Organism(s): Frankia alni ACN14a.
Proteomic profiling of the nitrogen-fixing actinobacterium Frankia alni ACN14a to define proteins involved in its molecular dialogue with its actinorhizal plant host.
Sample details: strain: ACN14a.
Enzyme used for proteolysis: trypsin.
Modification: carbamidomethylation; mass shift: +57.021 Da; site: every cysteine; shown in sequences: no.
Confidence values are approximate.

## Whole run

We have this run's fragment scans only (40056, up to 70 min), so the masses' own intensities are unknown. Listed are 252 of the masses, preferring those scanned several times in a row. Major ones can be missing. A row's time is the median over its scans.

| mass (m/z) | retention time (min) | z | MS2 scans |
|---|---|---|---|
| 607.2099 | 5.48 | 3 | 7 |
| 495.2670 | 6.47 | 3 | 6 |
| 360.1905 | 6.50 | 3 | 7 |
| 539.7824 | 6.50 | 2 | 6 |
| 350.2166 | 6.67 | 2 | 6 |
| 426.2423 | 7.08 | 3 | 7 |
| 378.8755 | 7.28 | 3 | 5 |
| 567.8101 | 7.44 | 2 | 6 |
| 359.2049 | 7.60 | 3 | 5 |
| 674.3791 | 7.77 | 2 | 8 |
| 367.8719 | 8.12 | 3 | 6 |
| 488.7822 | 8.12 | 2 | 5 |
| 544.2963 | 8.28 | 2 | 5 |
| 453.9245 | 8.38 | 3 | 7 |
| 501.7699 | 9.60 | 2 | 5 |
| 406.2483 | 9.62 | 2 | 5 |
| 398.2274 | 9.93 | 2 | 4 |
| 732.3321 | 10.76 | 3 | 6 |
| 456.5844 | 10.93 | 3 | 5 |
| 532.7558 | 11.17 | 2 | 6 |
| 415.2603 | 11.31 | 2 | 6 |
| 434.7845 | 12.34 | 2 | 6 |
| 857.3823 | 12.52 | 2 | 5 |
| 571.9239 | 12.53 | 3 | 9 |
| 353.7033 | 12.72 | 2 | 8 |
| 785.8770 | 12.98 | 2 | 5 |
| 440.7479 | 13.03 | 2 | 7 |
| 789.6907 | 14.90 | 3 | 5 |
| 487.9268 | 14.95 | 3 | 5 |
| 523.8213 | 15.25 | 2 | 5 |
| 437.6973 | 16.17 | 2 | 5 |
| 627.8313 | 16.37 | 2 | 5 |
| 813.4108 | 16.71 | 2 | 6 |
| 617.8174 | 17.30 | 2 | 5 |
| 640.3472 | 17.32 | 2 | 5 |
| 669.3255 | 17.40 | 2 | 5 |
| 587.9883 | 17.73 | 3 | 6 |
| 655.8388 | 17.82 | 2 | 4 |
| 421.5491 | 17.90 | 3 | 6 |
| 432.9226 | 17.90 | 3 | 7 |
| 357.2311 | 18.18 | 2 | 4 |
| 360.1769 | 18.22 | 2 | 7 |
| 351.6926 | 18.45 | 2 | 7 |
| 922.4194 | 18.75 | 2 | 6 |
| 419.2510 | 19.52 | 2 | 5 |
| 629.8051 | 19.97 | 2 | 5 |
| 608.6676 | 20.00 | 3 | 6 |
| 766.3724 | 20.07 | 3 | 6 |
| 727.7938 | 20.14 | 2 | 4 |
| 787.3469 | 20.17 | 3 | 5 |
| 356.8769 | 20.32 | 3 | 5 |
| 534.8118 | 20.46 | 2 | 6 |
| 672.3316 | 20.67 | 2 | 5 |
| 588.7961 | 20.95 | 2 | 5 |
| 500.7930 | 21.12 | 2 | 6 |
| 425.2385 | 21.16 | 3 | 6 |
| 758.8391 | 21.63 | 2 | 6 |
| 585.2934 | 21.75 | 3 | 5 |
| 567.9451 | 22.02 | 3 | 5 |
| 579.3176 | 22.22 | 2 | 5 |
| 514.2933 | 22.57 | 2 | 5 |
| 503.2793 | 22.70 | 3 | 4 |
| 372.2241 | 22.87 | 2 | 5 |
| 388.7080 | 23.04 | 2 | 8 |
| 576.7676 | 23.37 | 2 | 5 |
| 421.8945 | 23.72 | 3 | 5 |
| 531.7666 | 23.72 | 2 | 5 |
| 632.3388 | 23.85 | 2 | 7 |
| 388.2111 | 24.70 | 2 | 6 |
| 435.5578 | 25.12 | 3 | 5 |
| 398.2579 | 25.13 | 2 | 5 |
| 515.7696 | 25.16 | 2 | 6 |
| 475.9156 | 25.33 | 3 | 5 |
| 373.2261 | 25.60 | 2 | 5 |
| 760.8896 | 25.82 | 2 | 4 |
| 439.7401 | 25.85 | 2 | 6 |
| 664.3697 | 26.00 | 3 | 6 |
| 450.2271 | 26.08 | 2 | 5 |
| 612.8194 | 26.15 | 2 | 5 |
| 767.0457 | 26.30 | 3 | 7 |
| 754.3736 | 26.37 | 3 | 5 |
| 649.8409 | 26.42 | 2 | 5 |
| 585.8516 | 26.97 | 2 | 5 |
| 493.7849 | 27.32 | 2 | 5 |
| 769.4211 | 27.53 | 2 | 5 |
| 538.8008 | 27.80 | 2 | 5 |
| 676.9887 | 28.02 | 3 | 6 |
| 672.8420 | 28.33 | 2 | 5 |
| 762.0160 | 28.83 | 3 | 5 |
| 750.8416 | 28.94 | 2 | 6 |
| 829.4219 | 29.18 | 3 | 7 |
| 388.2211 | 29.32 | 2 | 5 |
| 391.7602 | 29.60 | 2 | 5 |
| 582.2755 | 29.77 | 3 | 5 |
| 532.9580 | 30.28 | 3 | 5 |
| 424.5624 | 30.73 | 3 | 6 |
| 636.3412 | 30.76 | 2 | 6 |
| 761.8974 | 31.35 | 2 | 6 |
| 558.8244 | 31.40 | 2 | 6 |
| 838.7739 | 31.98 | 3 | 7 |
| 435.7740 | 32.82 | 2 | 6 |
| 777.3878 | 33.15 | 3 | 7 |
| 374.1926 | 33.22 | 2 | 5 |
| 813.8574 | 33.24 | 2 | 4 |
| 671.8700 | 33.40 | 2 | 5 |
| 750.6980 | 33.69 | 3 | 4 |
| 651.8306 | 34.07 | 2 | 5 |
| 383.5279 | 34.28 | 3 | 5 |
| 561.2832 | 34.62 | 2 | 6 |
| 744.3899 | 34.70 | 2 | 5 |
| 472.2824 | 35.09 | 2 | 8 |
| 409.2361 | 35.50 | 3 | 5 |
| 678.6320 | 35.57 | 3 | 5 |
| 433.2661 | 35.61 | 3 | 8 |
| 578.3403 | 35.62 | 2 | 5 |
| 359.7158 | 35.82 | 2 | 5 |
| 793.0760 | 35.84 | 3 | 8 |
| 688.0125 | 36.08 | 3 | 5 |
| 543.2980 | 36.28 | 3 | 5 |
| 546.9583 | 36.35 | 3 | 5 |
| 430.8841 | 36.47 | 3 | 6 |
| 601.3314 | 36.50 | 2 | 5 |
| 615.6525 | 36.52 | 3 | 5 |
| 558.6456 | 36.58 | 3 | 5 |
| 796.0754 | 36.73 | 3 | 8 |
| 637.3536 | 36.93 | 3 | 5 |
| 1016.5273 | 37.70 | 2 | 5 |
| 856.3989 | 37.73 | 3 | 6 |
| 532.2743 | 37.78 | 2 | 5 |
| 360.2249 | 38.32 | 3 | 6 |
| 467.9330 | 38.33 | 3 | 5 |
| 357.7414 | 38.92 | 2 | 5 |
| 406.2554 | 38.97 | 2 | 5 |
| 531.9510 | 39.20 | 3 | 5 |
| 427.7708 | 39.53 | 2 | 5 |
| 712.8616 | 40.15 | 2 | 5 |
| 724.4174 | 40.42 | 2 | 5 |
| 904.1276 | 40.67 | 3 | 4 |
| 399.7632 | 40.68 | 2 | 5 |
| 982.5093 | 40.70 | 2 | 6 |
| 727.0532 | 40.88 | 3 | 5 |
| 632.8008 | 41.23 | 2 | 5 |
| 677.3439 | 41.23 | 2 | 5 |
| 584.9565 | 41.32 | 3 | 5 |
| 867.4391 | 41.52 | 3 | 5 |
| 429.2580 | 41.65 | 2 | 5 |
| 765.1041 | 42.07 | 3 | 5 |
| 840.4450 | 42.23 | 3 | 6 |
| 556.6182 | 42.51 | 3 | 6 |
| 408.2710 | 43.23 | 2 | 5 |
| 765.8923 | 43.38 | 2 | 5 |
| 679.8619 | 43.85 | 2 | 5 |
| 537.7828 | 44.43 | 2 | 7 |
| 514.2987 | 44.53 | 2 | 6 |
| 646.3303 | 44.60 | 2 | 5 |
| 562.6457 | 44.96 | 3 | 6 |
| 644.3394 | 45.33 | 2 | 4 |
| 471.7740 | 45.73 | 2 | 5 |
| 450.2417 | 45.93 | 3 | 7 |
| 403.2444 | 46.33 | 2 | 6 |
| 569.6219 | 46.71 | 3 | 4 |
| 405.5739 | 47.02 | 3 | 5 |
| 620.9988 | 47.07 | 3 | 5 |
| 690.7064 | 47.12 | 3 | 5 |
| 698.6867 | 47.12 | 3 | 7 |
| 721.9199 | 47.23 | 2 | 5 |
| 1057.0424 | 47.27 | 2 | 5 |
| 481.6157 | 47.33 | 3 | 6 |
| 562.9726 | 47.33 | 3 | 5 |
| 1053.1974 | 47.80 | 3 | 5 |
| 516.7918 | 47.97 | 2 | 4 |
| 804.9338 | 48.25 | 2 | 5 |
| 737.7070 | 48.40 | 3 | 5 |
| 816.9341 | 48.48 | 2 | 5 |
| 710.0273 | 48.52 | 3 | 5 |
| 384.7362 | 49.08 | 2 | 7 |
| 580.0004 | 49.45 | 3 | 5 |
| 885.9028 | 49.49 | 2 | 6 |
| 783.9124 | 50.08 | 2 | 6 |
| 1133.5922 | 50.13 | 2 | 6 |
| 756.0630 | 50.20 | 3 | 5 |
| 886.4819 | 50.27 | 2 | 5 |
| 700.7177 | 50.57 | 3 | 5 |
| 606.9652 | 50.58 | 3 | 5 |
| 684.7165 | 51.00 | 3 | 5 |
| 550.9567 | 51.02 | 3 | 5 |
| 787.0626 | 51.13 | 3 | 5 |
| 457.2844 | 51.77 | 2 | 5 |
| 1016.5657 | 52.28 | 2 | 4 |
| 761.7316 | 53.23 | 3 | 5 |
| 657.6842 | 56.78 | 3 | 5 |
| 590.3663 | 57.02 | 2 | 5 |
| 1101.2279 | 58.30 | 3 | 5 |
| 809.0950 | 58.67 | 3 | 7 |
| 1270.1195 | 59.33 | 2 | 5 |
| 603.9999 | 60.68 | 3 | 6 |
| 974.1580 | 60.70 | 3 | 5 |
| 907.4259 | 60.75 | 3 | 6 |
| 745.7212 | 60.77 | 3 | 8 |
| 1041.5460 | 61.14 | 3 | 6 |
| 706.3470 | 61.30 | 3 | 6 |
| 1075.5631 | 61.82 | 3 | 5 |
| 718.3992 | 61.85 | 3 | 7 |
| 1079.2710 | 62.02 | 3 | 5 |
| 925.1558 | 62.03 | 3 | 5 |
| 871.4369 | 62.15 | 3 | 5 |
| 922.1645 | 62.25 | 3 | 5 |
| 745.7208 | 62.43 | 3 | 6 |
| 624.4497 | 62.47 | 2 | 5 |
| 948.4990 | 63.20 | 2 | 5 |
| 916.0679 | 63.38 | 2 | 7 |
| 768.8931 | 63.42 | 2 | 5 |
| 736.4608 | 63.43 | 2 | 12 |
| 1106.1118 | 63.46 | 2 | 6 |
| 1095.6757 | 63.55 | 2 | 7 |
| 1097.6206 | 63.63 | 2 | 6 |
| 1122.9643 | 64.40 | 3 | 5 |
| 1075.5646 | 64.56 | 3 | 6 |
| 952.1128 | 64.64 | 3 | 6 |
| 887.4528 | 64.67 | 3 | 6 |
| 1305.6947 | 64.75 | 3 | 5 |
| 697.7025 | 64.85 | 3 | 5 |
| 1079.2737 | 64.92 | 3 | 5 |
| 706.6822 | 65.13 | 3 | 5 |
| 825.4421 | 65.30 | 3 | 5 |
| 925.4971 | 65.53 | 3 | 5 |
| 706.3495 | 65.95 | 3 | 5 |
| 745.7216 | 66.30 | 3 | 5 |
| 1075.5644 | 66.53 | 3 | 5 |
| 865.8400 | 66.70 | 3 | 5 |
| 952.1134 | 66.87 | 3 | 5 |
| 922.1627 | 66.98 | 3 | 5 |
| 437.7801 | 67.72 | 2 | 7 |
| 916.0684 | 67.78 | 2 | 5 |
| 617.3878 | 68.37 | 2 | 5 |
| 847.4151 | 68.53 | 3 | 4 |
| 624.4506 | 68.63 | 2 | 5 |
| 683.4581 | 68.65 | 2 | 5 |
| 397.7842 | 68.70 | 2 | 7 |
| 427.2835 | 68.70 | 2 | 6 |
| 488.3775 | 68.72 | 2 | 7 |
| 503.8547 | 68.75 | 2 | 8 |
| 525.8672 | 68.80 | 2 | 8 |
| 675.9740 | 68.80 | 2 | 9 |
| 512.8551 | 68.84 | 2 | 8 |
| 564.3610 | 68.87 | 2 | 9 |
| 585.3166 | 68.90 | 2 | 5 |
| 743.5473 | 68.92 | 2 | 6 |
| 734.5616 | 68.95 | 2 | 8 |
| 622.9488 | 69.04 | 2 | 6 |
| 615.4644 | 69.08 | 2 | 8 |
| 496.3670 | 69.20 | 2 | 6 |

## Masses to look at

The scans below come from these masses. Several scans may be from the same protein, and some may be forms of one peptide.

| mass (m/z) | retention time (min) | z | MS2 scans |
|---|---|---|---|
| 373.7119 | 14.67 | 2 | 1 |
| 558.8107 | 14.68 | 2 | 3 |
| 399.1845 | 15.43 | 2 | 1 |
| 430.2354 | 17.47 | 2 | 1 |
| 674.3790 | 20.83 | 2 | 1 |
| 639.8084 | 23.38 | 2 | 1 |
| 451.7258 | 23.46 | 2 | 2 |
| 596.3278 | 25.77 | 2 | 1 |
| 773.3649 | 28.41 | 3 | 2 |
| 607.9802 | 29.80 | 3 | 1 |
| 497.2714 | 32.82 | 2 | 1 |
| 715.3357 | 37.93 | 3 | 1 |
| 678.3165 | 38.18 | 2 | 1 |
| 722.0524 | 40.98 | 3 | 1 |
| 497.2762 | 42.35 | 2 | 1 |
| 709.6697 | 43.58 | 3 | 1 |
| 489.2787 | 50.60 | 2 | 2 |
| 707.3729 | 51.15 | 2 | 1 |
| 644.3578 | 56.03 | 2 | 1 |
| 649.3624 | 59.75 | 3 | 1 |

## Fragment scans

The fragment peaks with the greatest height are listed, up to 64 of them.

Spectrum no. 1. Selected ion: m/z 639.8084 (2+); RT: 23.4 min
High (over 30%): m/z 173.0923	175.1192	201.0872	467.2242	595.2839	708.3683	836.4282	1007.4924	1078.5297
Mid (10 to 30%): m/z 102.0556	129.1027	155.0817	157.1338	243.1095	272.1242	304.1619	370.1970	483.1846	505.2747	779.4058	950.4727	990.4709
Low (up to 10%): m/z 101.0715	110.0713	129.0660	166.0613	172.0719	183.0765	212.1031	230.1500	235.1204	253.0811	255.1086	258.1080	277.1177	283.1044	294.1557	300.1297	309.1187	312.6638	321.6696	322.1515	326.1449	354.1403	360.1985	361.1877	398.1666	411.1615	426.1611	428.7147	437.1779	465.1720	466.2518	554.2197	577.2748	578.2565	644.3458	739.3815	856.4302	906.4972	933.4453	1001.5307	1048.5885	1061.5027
Fragment assignments: 101.07 immonium Q | 102.06 immonium E | 129.07 internal AG | 172.07 internal GN | 173.09 a2 | 175.12 y1 | 183.08 b2-H2O | 201.09 b2 | 243.11 internal AGN | 258.11 internal EAG | 272.12 b3 | 300.13 internal AGNG | 304.16 y2 | 426.16 b5-NH3 | 467.22 y3 | 483.18 b6-NH3 | 554.22 b7-NH3 | 577.27 y4-H2O | 578.26 y4-NH3 | 595.28 y4 | 708.37 y5 | 779.41 y6 | 836.43 y7 | 933.45 y8-NH3 | 950.47 y8 | 990.47 y9-NH3 | 1007.49 y9 | 1061.50 y10-NH3 | 1078.53 y10
Candidate: AEAGNGALQYER - 99%
From: Broad-specificity linear acyl-CoA dehydrogenase FadE5 (FRAAL0066, Q0RUJ1)

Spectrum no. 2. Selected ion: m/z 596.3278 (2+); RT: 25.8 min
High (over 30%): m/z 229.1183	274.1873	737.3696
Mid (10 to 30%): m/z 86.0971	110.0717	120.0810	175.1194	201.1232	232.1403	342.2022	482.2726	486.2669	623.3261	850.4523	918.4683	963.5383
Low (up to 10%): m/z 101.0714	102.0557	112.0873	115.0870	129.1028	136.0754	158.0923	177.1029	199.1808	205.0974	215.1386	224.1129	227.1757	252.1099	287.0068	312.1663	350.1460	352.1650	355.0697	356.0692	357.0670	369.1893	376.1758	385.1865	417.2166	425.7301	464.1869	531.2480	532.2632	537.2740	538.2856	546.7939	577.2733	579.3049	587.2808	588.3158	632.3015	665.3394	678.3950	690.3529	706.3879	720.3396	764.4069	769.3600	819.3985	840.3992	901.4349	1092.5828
Fragment assignments: 86.10 immonium L/I | 102.06 immonium E | 110.07 immonium H | 112.09 immonium R-NH3 | 158.09 y1-NH3 | 175.12 y1 | 199.18 internal II-CO | 201.12 a2 | 224.11 internal NH-CO | 227.18 internal II | 229.12 b2 | 252.11 internal NH | 274.19 y2 | 312.17 y5++ | 342.20 b3 | 350.15 internal HPD | 369.19 y6++ | 417.22 y7-NH3++ | 425.73 y7++ | 464.19 internal NHPD | 482.27 y8++ | 486.27 y4 | 538.29 y9-NH3++ | 546.79 y9++ | 623.33 y5 | 678.40 a6 | 706.39 b6 | 720.34 y6-NH3 | 737.37 y6 | 850.45 y7 | 901.43 b8-NH3 | 918.47 b8 | 963.54 y8 | 1092.58 y9
Candidate: VEIINHPDVR - 99%
From: Broad-specificity linear acyl-CoA dehydrogenase FadE5 (FRAAL0066, Q0RUJ1)

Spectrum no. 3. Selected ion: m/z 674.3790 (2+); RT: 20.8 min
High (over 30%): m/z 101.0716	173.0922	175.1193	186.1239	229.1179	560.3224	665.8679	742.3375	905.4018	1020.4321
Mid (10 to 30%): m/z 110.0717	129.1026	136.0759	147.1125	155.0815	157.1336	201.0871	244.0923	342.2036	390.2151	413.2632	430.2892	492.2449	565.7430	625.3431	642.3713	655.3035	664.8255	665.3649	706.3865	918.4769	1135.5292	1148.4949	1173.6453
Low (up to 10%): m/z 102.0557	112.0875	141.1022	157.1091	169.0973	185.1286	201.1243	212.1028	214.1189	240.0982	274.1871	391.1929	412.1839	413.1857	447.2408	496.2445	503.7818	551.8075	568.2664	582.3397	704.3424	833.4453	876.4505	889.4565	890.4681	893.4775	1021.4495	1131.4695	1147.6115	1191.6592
Relative to scan 2, the neutral mass is about 156.10 Da heavier. Shared peaks include that scan's b2, b3, b6, b8 and y1. Shifted by that mass, divided by the ion's charge: scan 2's y2 to 430.29 (y3 here), y4 to 642.37 (y5 here), y5++ to 390.22 (y6++ here), y6 to 893.48 (y7 here), y6++ to 447.24 (y7++ here).
Fragment assignments: 102.06 immonium E | 110.07 immonium H | 112.09 immonium R-NH3 | 157.11 y1-H2O | 175.12 y1 | 201.12 a2 | 229.12 b2 | 342.20 b3 | 390.22 y6++ | 413.26 y3-NH3 | 430.29 y3 | 447.24 y7++ | 503.78 y8++ | 551.81 y9-NH3++ | 560.32 y9++ | 625.34 y5-NH3 | 642.37 y5 | 665.36 prec-H2O++ | 665.87 prec-NH3++ | 706.39 b6 | 876.45 y7-NH3 | 893.48 y7 | 918.48 b8 | 1173.65 b10
Candidate: VEIINHPDVRR - 99%
From: Broad-specificity linear acyl-CoA dehydrogenase FadE5 (FRAAL0066, Q0RUJ1)
Probable second peptide in the scan: AEQDYSYTSER, 2+, precursor 674.79. Ions: 201.09 b2 | 391.19 y3 | 492.24 y4 | 655.30 y5 | 742.34 y6 | 905.40 y7 | 1020.43 y8 | 1148.49 y9

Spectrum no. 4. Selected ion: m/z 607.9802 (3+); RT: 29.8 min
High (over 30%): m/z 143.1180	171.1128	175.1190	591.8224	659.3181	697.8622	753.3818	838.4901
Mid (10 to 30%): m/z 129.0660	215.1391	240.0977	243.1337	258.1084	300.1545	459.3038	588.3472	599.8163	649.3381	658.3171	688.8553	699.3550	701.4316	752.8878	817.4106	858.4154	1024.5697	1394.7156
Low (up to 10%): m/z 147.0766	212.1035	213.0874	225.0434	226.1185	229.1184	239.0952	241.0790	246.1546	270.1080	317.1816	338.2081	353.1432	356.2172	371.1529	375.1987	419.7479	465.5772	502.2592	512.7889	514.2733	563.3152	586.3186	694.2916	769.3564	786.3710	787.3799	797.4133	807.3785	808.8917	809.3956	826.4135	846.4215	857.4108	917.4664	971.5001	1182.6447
Fragment assignments: 143.12 a2 | 171.11 b2 | 175.12 y1 | 213.09 internal PD | 226.12 internal QP | 229.12 internal VE | 240.10 internal EQ-H2O | 258.11 internal EQ | 270.11 internal PDG | 300.15 b3 | 419.75 y7++ | 459.30 y4 | 512.79 y8++ | 563.32 y9++ | 588.35 y5 | 591.82 y10++ | 649.34 y11++ | 688.86 y12-H2O++ | 694.29 internal PDGTWH | 697.86 y12++ | 701.43 y6 | 752.89 y13-H2O++ | 753.38 y13-NH3++ | 817.41 y14-H2O++ | 826.41 y14++ | 838.49 y7 | 1024.57 y8 | 1182.64 y10 | 1394.72 y12
Candidate: AVEQPDGTWHIEGVKR - 99%
From: Broad-specificity linear acyl-CoA dehydrogenase FadE5 (FRAAL0066, Q0RUJ1)
Probable second peptide in the scan: ELLAQPADEAR, 2+, precursor 606.81. Ions: 243.13 b2 | 246.15 y2 | 356.22 b3 | 375.20 y3 | 658.32 y6 | 786.37 y7 | 857.41 y8

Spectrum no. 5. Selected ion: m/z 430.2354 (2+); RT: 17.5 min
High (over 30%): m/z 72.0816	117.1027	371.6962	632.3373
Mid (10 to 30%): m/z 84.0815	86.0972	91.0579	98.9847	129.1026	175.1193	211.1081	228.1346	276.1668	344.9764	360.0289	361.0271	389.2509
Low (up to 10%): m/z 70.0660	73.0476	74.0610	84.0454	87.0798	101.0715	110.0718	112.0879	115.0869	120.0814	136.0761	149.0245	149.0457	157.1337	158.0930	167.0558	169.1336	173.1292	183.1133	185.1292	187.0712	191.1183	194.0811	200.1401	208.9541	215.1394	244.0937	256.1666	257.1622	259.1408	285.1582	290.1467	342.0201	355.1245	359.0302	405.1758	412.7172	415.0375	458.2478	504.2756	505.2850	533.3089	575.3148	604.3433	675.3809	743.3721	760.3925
Fragment assignments: 72.08 immonium V | 74.06 immonium T | 84.05 immonium Q-NH3 | 86.10 immonium L/I | 101.07 immonium Q | 112.09 immonium R-NH3 | 158.09 y1-NH3 | 175.12 y1 | 187.07 internal AD | 200.14 a2 | 211.11 b2-NH3 | 215.14 internal LT | 228.13 b2 | 244.09 internal GAD | 257.16 a3 | 259.14 y2-NH3 | 276.17 y2 | 285.16 b3 | 371.70 y7-H2O++ | 389.25 y3 | 504.28 y4 | 575.31 y5 | 632.34 y6 | 743.37 y7-NH3 | 760.39 y7
Candidate: VQGADLTR - 99%
From: Broad-specificity linear acyl-CoA dehydrogenase FadE5 (FRAAL0066, Q0RUJ1)

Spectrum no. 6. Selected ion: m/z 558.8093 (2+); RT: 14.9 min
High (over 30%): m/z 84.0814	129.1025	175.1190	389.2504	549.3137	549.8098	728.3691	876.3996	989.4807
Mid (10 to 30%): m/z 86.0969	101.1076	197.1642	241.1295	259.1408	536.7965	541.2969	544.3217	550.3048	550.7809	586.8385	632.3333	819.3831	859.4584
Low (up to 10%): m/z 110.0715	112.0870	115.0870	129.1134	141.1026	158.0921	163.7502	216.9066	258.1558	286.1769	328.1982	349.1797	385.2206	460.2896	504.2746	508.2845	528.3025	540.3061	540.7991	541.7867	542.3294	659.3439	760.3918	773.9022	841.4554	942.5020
Relative to scan 5, the neutral mass is about 257.15 Da heavier. The peaks in common include that scan's y1, y3, y4, y6 and y7.
Fragment assignments: 86.10 immonium L/I | 112.09 immonium R-NH3 | 129.11 immonium R | 158.09 y1-NH3 | 175.12 y1 | 241.13 b2-NH3 | 258.16 b2 | 259.14 y2-NH3 | 389.25 y3 | 504.27 y4 | 508.28 y9++ | 549.81 prec-H2O++ | 550.30 prec-NH3++ | 632.33 y6 | 728.37 b7 | 760.39 y7 | 841.46 b8 | 859.46 y8 | 942.50 b9
Candidate: TRVQGADLTR - 99%
From: Broad-specificity linear acyl-CoA dehydrogenase FadE5 (FRAAL0066, Q0RUJ1)
Probable second peptide in the scan: KLGCDLQQR, 2+, precursor 559.29. Ions: 544.32 y4 | 659.34 y5 | 876.40 y7 | 989.48 y8

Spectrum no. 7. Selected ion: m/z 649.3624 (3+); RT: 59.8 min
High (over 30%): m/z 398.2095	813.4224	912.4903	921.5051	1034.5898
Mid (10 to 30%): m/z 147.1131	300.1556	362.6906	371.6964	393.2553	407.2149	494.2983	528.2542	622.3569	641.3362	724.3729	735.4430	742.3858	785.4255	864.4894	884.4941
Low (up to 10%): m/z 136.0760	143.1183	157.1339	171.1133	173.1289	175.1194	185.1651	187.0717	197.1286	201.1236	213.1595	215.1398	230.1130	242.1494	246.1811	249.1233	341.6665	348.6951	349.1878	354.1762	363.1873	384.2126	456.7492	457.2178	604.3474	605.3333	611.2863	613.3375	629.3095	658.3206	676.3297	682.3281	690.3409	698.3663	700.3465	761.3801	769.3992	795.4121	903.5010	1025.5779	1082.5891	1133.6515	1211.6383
Fragment assignments: 143.12 internal AV-CO | 147.11 y1 | 171.11 internal AV | 185.17 internal VL-CO | 187.07 internal GE | 197.13 y3++ | 213.16 internal VL | 215.14 internal LT | 230.11 internal QT | 242.15 internal IQ | 246.18 y2 | 249.12 internal TF | 300.16 internal LGE | 362.69 b7-H2O++ | 363.19 b7-NH3++ | 371.70 b7++ | 398.21 b8-H2O++ | 407.21 b8++ | 456.75 b9++ | 457.22 b4 | 494.30 y4 | 528.25 b5 | 604.35 y5-H2O | 605.33 y5-NH3 | 622.36 y5 | 641.34 b6 | 724.37 b7-H2O | 735.44 y6 | 742.39 b7 | 785.43 a8 | 795.41 b8-H2O | 813.42 b8 | 864.49 y7 | 884.49 a9 | 903.50 y8-H2O | 912.49 b9 | 921.51 y8 | 1025.58 b10 | 1034.59 y9 | 1082.59 b11 | 1133.65 y10 | 1211.64 b12
Candidate: DRGQALTAVLGEIQTFVK - 99%
From: Broad-specificity linear acyl-CoA dehydrogenase FadE5 (FRAAL0066, Q0RUJ1)

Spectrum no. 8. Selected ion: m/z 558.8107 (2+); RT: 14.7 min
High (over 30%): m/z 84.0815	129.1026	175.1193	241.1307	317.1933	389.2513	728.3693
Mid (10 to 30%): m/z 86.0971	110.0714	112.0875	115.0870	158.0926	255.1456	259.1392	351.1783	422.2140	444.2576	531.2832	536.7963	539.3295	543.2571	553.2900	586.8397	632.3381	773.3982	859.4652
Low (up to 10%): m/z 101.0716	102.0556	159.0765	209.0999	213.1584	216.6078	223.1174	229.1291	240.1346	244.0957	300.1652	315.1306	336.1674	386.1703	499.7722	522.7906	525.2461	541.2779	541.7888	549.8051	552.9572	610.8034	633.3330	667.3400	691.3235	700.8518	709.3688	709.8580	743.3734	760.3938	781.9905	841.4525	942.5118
The same precursor as scan 6 and at about the same time. Shared peaks include scan 6's b7, b8, y1, y3, y6, y7 and y8.
Fragment assignments: 86.10 immonium L/I | 101.07 immonium Q | 112.09 immonium R-NH3 | 158.09 y1-NH3 | 175.12 y1 | 241.13 b2-NH3 | 259.14 y2-NH3 | 389.25 y3 | 499.77 y9-NH3++ | 549.81 prec-H2O++ | 632.34 y6 | 728.37 b7 | 743.37 y7-NH3 | 760.39 y7 | 841.45 b8 | 859.47 y8
Candidate: TRVQGADLTR - 99%
From: Broad-specificity linear acyl-CoA dehydrogenase FadE5 (FRAAL0066, Q0RUJ1)

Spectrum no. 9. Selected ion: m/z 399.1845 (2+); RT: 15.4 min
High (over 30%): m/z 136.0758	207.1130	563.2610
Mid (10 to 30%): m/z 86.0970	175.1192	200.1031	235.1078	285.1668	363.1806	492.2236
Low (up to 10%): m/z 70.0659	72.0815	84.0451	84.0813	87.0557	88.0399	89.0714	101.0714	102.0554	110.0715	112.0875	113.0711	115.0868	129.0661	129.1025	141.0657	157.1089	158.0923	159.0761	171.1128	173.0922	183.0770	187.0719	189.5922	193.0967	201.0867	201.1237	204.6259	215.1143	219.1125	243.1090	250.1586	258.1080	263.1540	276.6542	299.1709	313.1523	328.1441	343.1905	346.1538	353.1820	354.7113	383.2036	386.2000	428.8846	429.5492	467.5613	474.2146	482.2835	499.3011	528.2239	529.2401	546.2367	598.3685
Fragment assignments: 84.05 immonium E-H2O | 102.06 immonium E | 112.09 immonium R-NH3 | 136.08 immonium Y | 157.11 y1-H2O | 158.09 y1-NH3 | 159.08 internal EG-CO | 173.09 internal AE-CO | 175.12 y1 | 183.08 internal AE-H2O | 187.07 internal EG | 201.09 internal AE | 207.11 a2 | 235.11 b2 | 258.11 internal AEG | 346.15 y3-NH3 | 363.18 y3 | 474.21 y4-H2O | 492.22 y4 | 546.24 y5-NH3 | 563.26 y5
Candidate: AYAEGMR - 98%
From: Broad-specificity linear acyl-CoA dehydrogenase FadE5 (FRAAL0066, Q0RUJ1)

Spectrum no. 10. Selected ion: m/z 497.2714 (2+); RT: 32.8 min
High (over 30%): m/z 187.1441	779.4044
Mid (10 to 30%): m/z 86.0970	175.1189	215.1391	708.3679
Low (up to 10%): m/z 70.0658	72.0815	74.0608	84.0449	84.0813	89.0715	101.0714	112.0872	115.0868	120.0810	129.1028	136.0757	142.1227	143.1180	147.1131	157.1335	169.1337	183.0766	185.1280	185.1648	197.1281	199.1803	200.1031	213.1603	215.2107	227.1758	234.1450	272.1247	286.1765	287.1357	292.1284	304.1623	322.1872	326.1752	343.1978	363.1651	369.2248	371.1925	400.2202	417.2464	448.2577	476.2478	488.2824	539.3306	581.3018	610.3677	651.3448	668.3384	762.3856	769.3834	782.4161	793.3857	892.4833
Fragment assignments: 74.06 a1 | 84.04 immonium E-H2O | 86.10 immonium L/I | 112.09 immonium R-NH3 | 136.08 immonium Y | 157.13 internal LA-CO | 175.12 y1 | 185.13 internal LA | 187.14 a2 | 197.13 b2-H2O | 215.14 b2 | 286.18 b3 | 287.14 y2-NH3 | 292.13 internal AGY | 304.16 y2 | 326.18 y5++ | 343.20 b4 | 363.17 internal AGYA | 400.22 y3-NH3 | 417.25 y3 | 488.28 y4 | 651.34 y5 | 708.37 y6 | 762.39 y7-NH3 | 779.40 y7 | 892.48 y8
Candidate: TLAGYAIER - 99%
From: Broad-specificity linear acyl-CoA dehydrogenase FadE5 (FRAAL0066, Q0RUJ1)

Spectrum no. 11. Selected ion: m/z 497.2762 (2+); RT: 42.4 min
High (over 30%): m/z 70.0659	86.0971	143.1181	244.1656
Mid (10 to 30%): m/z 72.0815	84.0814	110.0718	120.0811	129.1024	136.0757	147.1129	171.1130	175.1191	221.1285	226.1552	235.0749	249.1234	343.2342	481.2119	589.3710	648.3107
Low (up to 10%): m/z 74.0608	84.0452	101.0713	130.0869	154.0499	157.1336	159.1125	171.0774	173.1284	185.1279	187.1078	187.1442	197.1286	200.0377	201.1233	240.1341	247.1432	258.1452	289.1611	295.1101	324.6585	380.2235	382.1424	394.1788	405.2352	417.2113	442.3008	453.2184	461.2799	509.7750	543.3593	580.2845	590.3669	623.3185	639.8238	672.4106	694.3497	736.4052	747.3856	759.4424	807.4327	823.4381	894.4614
Fragment assignments: 70.07 immonium P | 72.08 immonium V | 84.08 immonium K-NH3 | 86.10 immonium L/I | 120.08 immonium F | 129.10 y1-H2O | 130.09 y1-NH3 | 143.12 a2 | 147.11 y1 | 171.11 b2 | 173.13 internal LS-CO | 197.13 internal VP | 201.12 internal LS | 226.16 y2-H2O | 235.07 internal SM(ox) | 240.13 b3-H2O | 244.17 y2 | 247.14 internal FV | 258.15 b3 | 295.11 internal M(ox)F | 343.23 y3 | 382.14 internal SM(ox)F | 394.18 internal M(ox)FV | 442.30 y4 | 481.21 internal SM(ox)FV | 589.37 y5 | 672.41 y6-CH4SO | 736.41 y6 | 759.44 y7-CH4SO | 823.44 y7
Candidate: GLSM(ox)FVVPK - 99%
From: Broad-specificity linear acyl-CoA dehydrogenase FadE5 (FRAAL0066, Q0RUJ1)

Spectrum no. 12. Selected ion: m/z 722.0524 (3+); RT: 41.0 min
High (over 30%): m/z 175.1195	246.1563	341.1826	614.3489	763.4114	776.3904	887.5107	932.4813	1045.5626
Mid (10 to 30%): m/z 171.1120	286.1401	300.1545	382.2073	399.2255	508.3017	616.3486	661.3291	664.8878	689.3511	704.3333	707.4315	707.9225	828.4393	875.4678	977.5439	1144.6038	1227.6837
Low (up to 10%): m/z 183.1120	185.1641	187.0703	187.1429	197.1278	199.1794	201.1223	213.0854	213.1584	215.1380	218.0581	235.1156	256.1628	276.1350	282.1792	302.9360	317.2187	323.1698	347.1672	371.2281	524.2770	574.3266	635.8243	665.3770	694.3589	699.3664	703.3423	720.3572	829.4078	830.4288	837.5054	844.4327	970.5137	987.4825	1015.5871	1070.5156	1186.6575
Fragment assignments: 175.12 y1 | 235.12 b2 | 382.21 y6++ | 635.82 b13-H2O++ | 661.33 b6 | 763.41 y6 | 829.41 b8 | 977.54 y8 | 987.48 b10 | 1070.52 b11-H2O
Candidate: HPPTLDPATGTVTLPESFKR - 90%
From: Broad-specificity linear acyl-CoA dehydrogenase FadE5 (FRAAL0066, Q0RUJ1)

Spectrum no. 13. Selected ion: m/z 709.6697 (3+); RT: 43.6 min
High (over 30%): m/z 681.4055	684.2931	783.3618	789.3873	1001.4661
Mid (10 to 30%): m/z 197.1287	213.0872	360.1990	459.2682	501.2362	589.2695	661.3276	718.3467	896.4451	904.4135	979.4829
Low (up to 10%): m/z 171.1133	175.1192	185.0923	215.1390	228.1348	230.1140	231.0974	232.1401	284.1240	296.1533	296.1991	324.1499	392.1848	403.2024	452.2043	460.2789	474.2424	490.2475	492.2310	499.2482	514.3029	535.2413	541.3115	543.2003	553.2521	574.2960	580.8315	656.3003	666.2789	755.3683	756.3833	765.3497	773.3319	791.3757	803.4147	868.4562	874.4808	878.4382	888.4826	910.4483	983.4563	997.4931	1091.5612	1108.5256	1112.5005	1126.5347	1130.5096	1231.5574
Fragment assignments: 175.12 y1 | 185.09 internal PD-CO | 197.13 internal LT-H2O | 213.09 internal PD | 215.14 internal LT | 228.13 internal VGA | 230.11 internal GAT | 231.10 internal TE | 232.14 y2 | 284.12 internal PDA | 296.15 a2 | 324.15 b2 | 360.20 y4 | 392.18 b7++ | 403.20 internal ATMV | 452.20 b4 | 459.27 y5 | 490.25 b9-H2O++ | 492.23 y11-H2O++ | 499.25 b9++ | 501.24 y11++ | 535.24 b5-H2O | 553.25 b5 | 574.30 y6 | 656.30 a6 | 661.33 y7 | 666.28 b6-H2O | 684.29 b6 | 718.35 y8 | 755.37 a7 | 765.35 b7-H2O | 783.36 b7 | 789.39 y9 | 868.46 a8 | 878.44 b8-H2O | 896.45 b8 | 904.41 y10 | 979.48 b9-H2O | 983.46 y11-H2O | 997.49 b9 | 1001.47 y11 | 1108.53 b10-H2O | 1112.50 y12-H2O | 1126.53 b10 | 1130.51 y12 | 1231.56 y13
Candidate: HWGATMVLTEPDAGSDVGAGR - 99%
From: Broad-specificity linear acyl-CoA dehydrogenase FadE5 (FRAAL0066, Q0RUJ1)

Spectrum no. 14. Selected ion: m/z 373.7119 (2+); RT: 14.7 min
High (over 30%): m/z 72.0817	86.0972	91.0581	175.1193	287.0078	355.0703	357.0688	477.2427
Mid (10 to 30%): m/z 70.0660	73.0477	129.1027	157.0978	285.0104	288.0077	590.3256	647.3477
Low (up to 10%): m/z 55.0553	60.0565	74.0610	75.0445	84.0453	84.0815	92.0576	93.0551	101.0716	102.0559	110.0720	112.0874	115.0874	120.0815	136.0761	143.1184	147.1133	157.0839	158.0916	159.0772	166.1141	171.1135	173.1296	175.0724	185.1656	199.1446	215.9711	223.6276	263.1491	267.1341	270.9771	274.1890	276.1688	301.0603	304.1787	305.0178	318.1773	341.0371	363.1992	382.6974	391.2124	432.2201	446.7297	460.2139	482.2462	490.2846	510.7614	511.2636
Fragment assignments: 72.08 immonium V | 74.06 immonium T | 86.10 immonium L/I | 112.09 immonium R-NH3 | 129.10 a2 | 143.12 internal GL-CO | 157.10 b2 | 158.09 y1-NH3 | 171.11 internal GL | 175.12 y1 | 276.17 y2 | 363.20 y3 | 460.21 y4-NH3 | 477.24 y4 | 590.33 y5 | 647.35 y6
Candidate: VGLNSTR - 99%
From: Broad-specificity linear acyl-CoA dehydrogenase FadE5 (FRAAL0066, Q0RUJ1)

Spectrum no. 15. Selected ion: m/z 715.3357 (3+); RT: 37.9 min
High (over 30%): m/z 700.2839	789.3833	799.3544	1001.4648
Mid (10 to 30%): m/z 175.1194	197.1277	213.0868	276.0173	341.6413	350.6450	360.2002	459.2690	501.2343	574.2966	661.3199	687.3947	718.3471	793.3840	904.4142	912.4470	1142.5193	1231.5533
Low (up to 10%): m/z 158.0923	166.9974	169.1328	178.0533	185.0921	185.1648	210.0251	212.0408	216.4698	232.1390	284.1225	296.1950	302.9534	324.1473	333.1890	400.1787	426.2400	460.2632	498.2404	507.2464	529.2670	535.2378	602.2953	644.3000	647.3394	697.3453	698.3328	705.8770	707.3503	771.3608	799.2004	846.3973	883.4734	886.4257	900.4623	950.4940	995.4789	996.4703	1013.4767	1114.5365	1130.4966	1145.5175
Fragment assignments: 158.09 y1-NH3 | 175.12 y1 | 185.09 internal PD-CO | 213.09 internal PD | 232.14 y2 | 284.12 internal PDA | 324.15 b2 | 341.64 b6-H2O++ | 350.65 b6++ | 360.20 y4 | 400.18 b7++ | 459.27 y5 | 498.24 b9-H2O++ | 501.23 y11++ | 507.25 b9++ | 535.24 b5-H2O | 574.30 y6 | 644.30 y7-NH3 | 661.32 y7 | 700.28 b6 | 718.35 y8 | 771.36 y9-H2O | 789.38 y9 | 799.35 b7 | 846.40 y17++ | 904.41 y10 | 912.45 b8 | 995.48 b9-H2O | 1001.46 y11 | 1013.48 b9 | 1114.54 a10 | 1130.50 y12 | 1142.52 b10 | 1231.55 y13
Candidate: HWGATM(ox)VLTEPDAGSDVGAGR picked at isotope +1 - 99%
From: Broad-specificity linear acyl-CoA dehydrogenase FadE5 (FRAAL0066, Q0RUJ1)

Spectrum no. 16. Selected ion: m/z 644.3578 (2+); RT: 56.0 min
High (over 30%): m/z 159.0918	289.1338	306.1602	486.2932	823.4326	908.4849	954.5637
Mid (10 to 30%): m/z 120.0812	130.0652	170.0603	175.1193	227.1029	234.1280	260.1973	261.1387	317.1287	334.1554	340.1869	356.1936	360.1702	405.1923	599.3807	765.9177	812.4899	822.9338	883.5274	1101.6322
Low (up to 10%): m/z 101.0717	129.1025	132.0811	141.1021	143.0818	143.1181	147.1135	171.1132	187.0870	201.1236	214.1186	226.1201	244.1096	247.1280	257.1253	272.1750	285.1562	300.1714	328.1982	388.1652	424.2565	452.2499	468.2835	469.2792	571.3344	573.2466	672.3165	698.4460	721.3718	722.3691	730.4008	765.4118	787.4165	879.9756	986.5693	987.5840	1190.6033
Fragment assignments: 120.08 immonium F | 129.10 y1-H2O | 143.08 internal AA | 147.11 y1 | 159.09 immonium W | 214.12 internal NV | 227.10 internal PE | 257.13 internal AAN | 260.20 y2 | 285.16 internal ANV | 306.16 a2 | 334.16 b2 | 340.19 internal LPE | 356.19 internal AANV | 405.19 b3 | 424.26 internal NVLP | 468.28 y4-H2O | 486.29 y4 | 573.25 b5-NH3 | 599.38 y5 | 672.32 b6-NH3 | 698.45 y6 | 812.49 y7 | 883.53 y8 | 954.56 y9 | 1101.63 y10
Candidate: WFAANVLPELK - 99%
From: Broad-specificity linear acyl-CoA dehydrogenase FadE5 (FRAAL0066, Q0RUJ1)

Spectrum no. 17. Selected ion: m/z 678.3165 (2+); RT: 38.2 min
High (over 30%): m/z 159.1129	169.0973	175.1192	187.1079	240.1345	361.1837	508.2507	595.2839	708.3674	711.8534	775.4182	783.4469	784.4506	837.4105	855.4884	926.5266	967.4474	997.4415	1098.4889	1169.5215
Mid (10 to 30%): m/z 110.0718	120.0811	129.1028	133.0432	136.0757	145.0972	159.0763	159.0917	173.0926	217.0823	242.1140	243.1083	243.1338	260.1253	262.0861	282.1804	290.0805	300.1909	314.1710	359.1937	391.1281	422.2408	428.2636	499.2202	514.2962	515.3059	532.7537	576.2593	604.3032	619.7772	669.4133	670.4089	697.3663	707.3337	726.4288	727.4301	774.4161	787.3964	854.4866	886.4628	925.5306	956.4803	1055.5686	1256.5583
Fragment assignments: 120.08 immonium F | 133.04 immonium C(cam) | 145.10 internal AT-CO | 159.08 internal SA | 159.11 a2 | 169.10 b2-H2O | 173.09 internal AT | 175.12 y1 | 187.11 b2 | 240.13 b3-H2O | 242.11 internal SAT-H2O | 243.13 internal EL | 260.13 internal SAT | 262.09 internal TC | 290.08 internal CE | 359.19 b4 | 361.18 y3 | 391.13 internal TCE | 499.22 y8++ | 508.25 y4 | 576.26 y10-H2O++ | 595.28 y5 | 619.78 y11-H2O++ | 708.37 y6 | 837.41 y7 | 997.44 y8 | 1098.49 y9 | 1169.52 y10 | 1256.56 y11
Candidate: VSATCELSFGER - 99%
From: Broad-specificity linear acyl-CoA dehydrogenase FadE5 (FRAAL0066, Q0RUJ1)
Probable second peptide in the scan: SVLEAAGGPGVAAVR, 2+, precursor 677.38. Ions: 300.19 b3 | 726.43 y8 | 783.45 y9 | 854.49 y10

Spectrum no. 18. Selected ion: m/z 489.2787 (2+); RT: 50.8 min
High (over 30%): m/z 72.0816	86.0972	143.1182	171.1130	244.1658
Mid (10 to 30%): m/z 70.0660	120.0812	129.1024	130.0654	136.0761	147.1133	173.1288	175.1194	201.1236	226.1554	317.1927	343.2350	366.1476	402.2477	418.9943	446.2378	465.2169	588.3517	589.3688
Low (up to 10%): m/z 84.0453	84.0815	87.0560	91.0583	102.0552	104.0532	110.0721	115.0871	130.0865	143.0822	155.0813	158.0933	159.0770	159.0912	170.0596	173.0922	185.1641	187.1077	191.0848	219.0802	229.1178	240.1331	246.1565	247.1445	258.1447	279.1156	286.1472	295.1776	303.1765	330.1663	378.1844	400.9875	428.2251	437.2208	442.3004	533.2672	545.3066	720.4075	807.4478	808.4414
Against scan 11, the neutral mass is about 16.00 Da lighter. Shared peaks include scan 11's b2, b3, y1, y2, y3, y4 and y5. Shifted by that mass: scan 11's y6 to 720.41, y7 to 807.45.
Fragment assignments: 70.07 immonium P | 72.08 immonium V | 84.08 immonium K-NH3 | 86.10 immonium L/I | 104.05 immonium M | 120.08 immonium F | 129.10 y1-H2O | 130.09 y1-NH3 | 143.12 a2 | 147.11 y1 | 171.11 b2 | 173.13 internal LS-CO | 191.08 internal SM-CO | 201.12 internal LS | 219.08 internal SM | 226.16 y2-H2O | 240.13 b3-H2O | 244.17 y2 | 247.14 internal FV | 258.14 b3 | 279.12 internal MF | 343.24 y3 | 366.15 internal SMF | 378.18 internal MFV | 442.30 y4 | 465.22 internal SMFV | 589.37 y5 | 720.41 y6 | 807.45 y7
Candidate: GLSMFVVPK - 99%
From: Broad-specificity linear acyl-CoA dehydrogenase FadE5 (FRAAL0066, Q0RUJ1)

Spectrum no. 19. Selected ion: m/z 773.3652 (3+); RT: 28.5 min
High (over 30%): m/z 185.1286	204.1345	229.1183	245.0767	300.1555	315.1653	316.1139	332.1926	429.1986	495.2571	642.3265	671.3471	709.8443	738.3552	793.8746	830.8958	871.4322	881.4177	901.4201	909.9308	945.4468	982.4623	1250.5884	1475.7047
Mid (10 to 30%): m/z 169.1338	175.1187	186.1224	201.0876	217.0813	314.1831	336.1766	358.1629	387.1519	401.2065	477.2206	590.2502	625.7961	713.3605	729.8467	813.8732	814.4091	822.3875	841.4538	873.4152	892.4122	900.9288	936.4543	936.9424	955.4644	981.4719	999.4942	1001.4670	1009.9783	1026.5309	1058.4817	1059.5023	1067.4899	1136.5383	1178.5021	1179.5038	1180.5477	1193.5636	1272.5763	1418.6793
Fragment assignments: 185.13 b2 | 186.12 y2-H2O | 201.09 internal EA | 204.13 y2 | 217.08 internal DE-CO | 229.12 internal LD | 245.08 internal DE | 300.16 b3 | 314.18 y3-H2O | 315.17 y3-NH3 | 316.11 internal DEA | 332.19 y3 | 358.16 internal LDE | 401.21 a4 | 429.20 b4 | 495.26 y4 | 625.80 y12++ | 642.33 y5 | 709.84 y14++ | 713.36 y6 | 729.85 y15-NH3++ | 738.36 y15++ | 793.87 y16-NH3++ | 814.41 y7 | 822.39 y17-NH3++ | 830.90 y17++ | 871.43 y8 | 881.42 y18++ | 900.93 y19-H2O++ | 901.42 y19-NH3++ | 909.93 y19++ | 936.94 y20-NH3++ | 945.45 y20++ | 981.47 y9-H2O | 982.46 y9-NH3 | 999.49 y9 | 1001.47 y21-NH3++ | 1009.98 y21++ | 1058.48 y22-H2O++ | 1067.49 y22++ | 1136.54 y10 | 1193.56 y11 | 1250.59 y12 | 1418.68 y14 | 1475.70 y15
Candidate: ALDEAGTGQGPAGGHQGTAFYQGK - 99%
From: Broad-specificity linear acyl-CoA dehydrogenase FadE5 (FRAAL0066, Q0RUJ1)

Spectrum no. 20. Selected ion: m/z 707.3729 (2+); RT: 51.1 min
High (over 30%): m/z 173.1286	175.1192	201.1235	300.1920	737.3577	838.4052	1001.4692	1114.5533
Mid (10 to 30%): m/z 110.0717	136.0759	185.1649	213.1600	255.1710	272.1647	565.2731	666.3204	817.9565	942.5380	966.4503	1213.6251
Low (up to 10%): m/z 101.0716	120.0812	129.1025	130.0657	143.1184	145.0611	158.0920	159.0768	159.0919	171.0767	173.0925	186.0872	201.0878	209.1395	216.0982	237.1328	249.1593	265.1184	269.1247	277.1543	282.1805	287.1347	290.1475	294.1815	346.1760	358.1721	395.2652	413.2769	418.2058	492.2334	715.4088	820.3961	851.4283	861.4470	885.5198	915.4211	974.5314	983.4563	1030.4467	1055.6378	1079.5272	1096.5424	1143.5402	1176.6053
Fragment assignments: 101.07 immonium Q | 120.08 immonium F | 136.08 immonium Y | 158.09 y1-NH3 | 173.13 a2 | 175.12 y1 | 185.16 internal LV-CO | 201.12 b2 | 213.16 internal LV | 249.16 internal LY-CO | 265.12 internal YT | 277.15 internal LY | 282.18 b3-H2O | 290.15 y2 | 300.19 b3 | 395.27 b4-H2O | 413.28 b4 | 418.21 y3 | 492.23 y8-H2O++ | 565.27 y4 | 666.32 y5 | 737.36 y6 | 820.40 y7-H2O | 838.41 y7 | 983.46 y8-H2O | 1001.47 y8 | 1096.54 y9-H2O | 1114.55 y9 | 1213.63 y10
Candidate: SLVLYTATFQDR - 99%
From: Broad-specificity linear acyl-CoA dehydrogenase FadE5 (FRAAL0066, Q0RUJ1)
Probable second peptide in the scan: ATNALGGLGLVEAAR, 2+, precursor 706.90. Ions: 173.09 b2 | 287.13 b3 | 358.17 b4 | 715.41 y7 | 885.52 y9 | 942.54 y10

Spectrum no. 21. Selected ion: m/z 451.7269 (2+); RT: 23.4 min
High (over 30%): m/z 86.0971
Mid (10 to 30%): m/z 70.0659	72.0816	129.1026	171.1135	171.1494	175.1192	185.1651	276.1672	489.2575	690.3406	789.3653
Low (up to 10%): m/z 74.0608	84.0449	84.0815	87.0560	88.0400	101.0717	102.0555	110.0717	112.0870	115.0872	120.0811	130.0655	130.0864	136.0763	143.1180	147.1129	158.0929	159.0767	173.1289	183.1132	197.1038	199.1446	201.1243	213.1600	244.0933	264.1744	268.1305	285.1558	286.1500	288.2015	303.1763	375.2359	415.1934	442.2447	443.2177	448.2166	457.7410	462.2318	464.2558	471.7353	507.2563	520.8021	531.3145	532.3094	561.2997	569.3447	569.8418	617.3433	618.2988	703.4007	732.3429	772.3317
Fragment assignments: 84.04 immonium E-H2O | 86.10 immonium L/I | 87.06 immonium N | 101.07 immonium Q | 102.06 immonium E | 112.09 immonium R-NH3 | 143.12 a2 | 158.09 y1-NH3 | 171.11 b2 | 175.12 y1 | 268.13 b3-NH3 | 285.16 b3 | 286.15 y2-NH3 | 303.18 y2 | 443.22 prec-NH3++ | 489.26 y3 | 618.30 y4 | 732.34 y5 | 772.33 y6-NH3 | 789.37 y6
Candidate: LGNEWQR - 99%
From: Broad-specificity linear acyl-CoA dehydrogenase FadE5 (FRAAL0066, Q0RUJ1)

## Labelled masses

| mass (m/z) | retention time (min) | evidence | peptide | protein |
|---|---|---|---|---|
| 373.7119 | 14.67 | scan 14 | VGLNSTR | Broad-specificity linear acyl-CoA dehydrogenase FadE5 (Q0RUJ1) |
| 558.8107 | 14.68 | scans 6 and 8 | TRVQGADLTR | Broad-specificity linear acyl-CoA dehydrogenase FadE5 (Q0RUJ1) |
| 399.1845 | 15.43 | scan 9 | AYAEGMR | Broad-specificity linear acyl-CoA dehydrogenase FadE5 (Q0RUJ1) |
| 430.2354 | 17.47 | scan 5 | VQGADLTR | Broad-specificity linear acyl-CoA dehydrogenase FadE5 (Q0RUJ1) |
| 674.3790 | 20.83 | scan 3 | VEIINHPDVRR | Broad-specificity linear acyl-CoA dehydrogenase FadE5 (Q0RUJ1) |
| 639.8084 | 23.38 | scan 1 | AEAGNGALQYER | Broad-specificity linear acyl-CoA dehydrogenase FadE5 (Q0RUJ1) |
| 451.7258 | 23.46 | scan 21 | LGNEWQR | Broad-specificity linear acyl-CoA dehydrogenase FadE5 (Q0RUJ1) |
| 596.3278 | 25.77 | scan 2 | VEIINHPDVR | Broad-specificity linear acyl-CoA dehydrogenase FadE5 (Q0RUJ1) |
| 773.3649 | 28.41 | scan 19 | ALDEAGTGQGPAGGHQGTAFYQGK | Broad-specificity linear acyl-CoA dehydrogenase FadE5 (Q0RUJ1) |
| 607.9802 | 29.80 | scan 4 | AVEQPDGTWHIEGVKR | Broad-specificity linear acyl-CoA dehydrogenase FadE5 (Q0RUJ1) |
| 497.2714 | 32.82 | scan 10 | TLAGYAIER | Broad-specificity linear acyl-CoA dehydrogenase FadE5 (Q0RUJ1) |
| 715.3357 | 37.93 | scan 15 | HWGATM(ox)VLTEPDAGSDVGAGR picked at isotope +1 | Broad-specificity linear acyl-CoA dehydrogenase FadE5 (Q0RUJ1) |
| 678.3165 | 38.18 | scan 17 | VSATCELSFGER | Broad-specificity linear acyl-CoA dehydrogenase FadE5 (Q0RUJ1) |
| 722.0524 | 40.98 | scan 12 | HPPTLDPATGTVTLPESFKR | Broad-specificity linear acyl-CoA dehydrogenase FadE5 (Q0RUJ1) |
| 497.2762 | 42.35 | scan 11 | GLSM(ox)FVVPK | Broad-specificity linear acyl-CoA dehydrogenase FadE5 (Q0RUJ1) |
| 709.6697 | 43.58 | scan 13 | HWGATMVLTEPDAGSDVGAGR | Broad-specificity linear acyl-CoA dehydrogenase FadE5 (Q0RUJ1) |
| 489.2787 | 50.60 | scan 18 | GLSMFVVPK | Broad-specificity linear acyl-CoA dehydrogenase FadE5 (Q0RUJ1) |
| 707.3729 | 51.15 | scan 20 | SLVLYTATFQDR | Broad-specificity linear acyl-CoA dehydrogenase FadE5 (Q0RUJ1) |
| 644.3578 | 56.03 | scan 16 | WFAANVLPELK | Broad-specificity linear acyl-CoA dehydrogenase FadE5 (Q0RUJ1) |
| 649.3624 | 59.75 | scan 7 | DRGQALTAVLGEIQTFVK | Broad-specificity linear acyl-CoA dehydrogenase FadE5 (Q0RUJ1) |

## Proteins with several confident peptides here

- Scans 1, 2, 3, 4, 5, 6, 7, 8, 9, 10, 11, 12, 13, 14, 15, 16, 17, 18, 19, 20 and 21: 18 peptides of Broad-specificity linear acyl-CoA dehydrogenase FadE5 (FRAAL0066, Q0RUJ1). These scans cover residues 114-133, 192-228, 231-246, 276-284, 313-324, 374-383, 392-402, 409-427, 514-543, 577-583, 607-630 and 636-646 of its 667 residues.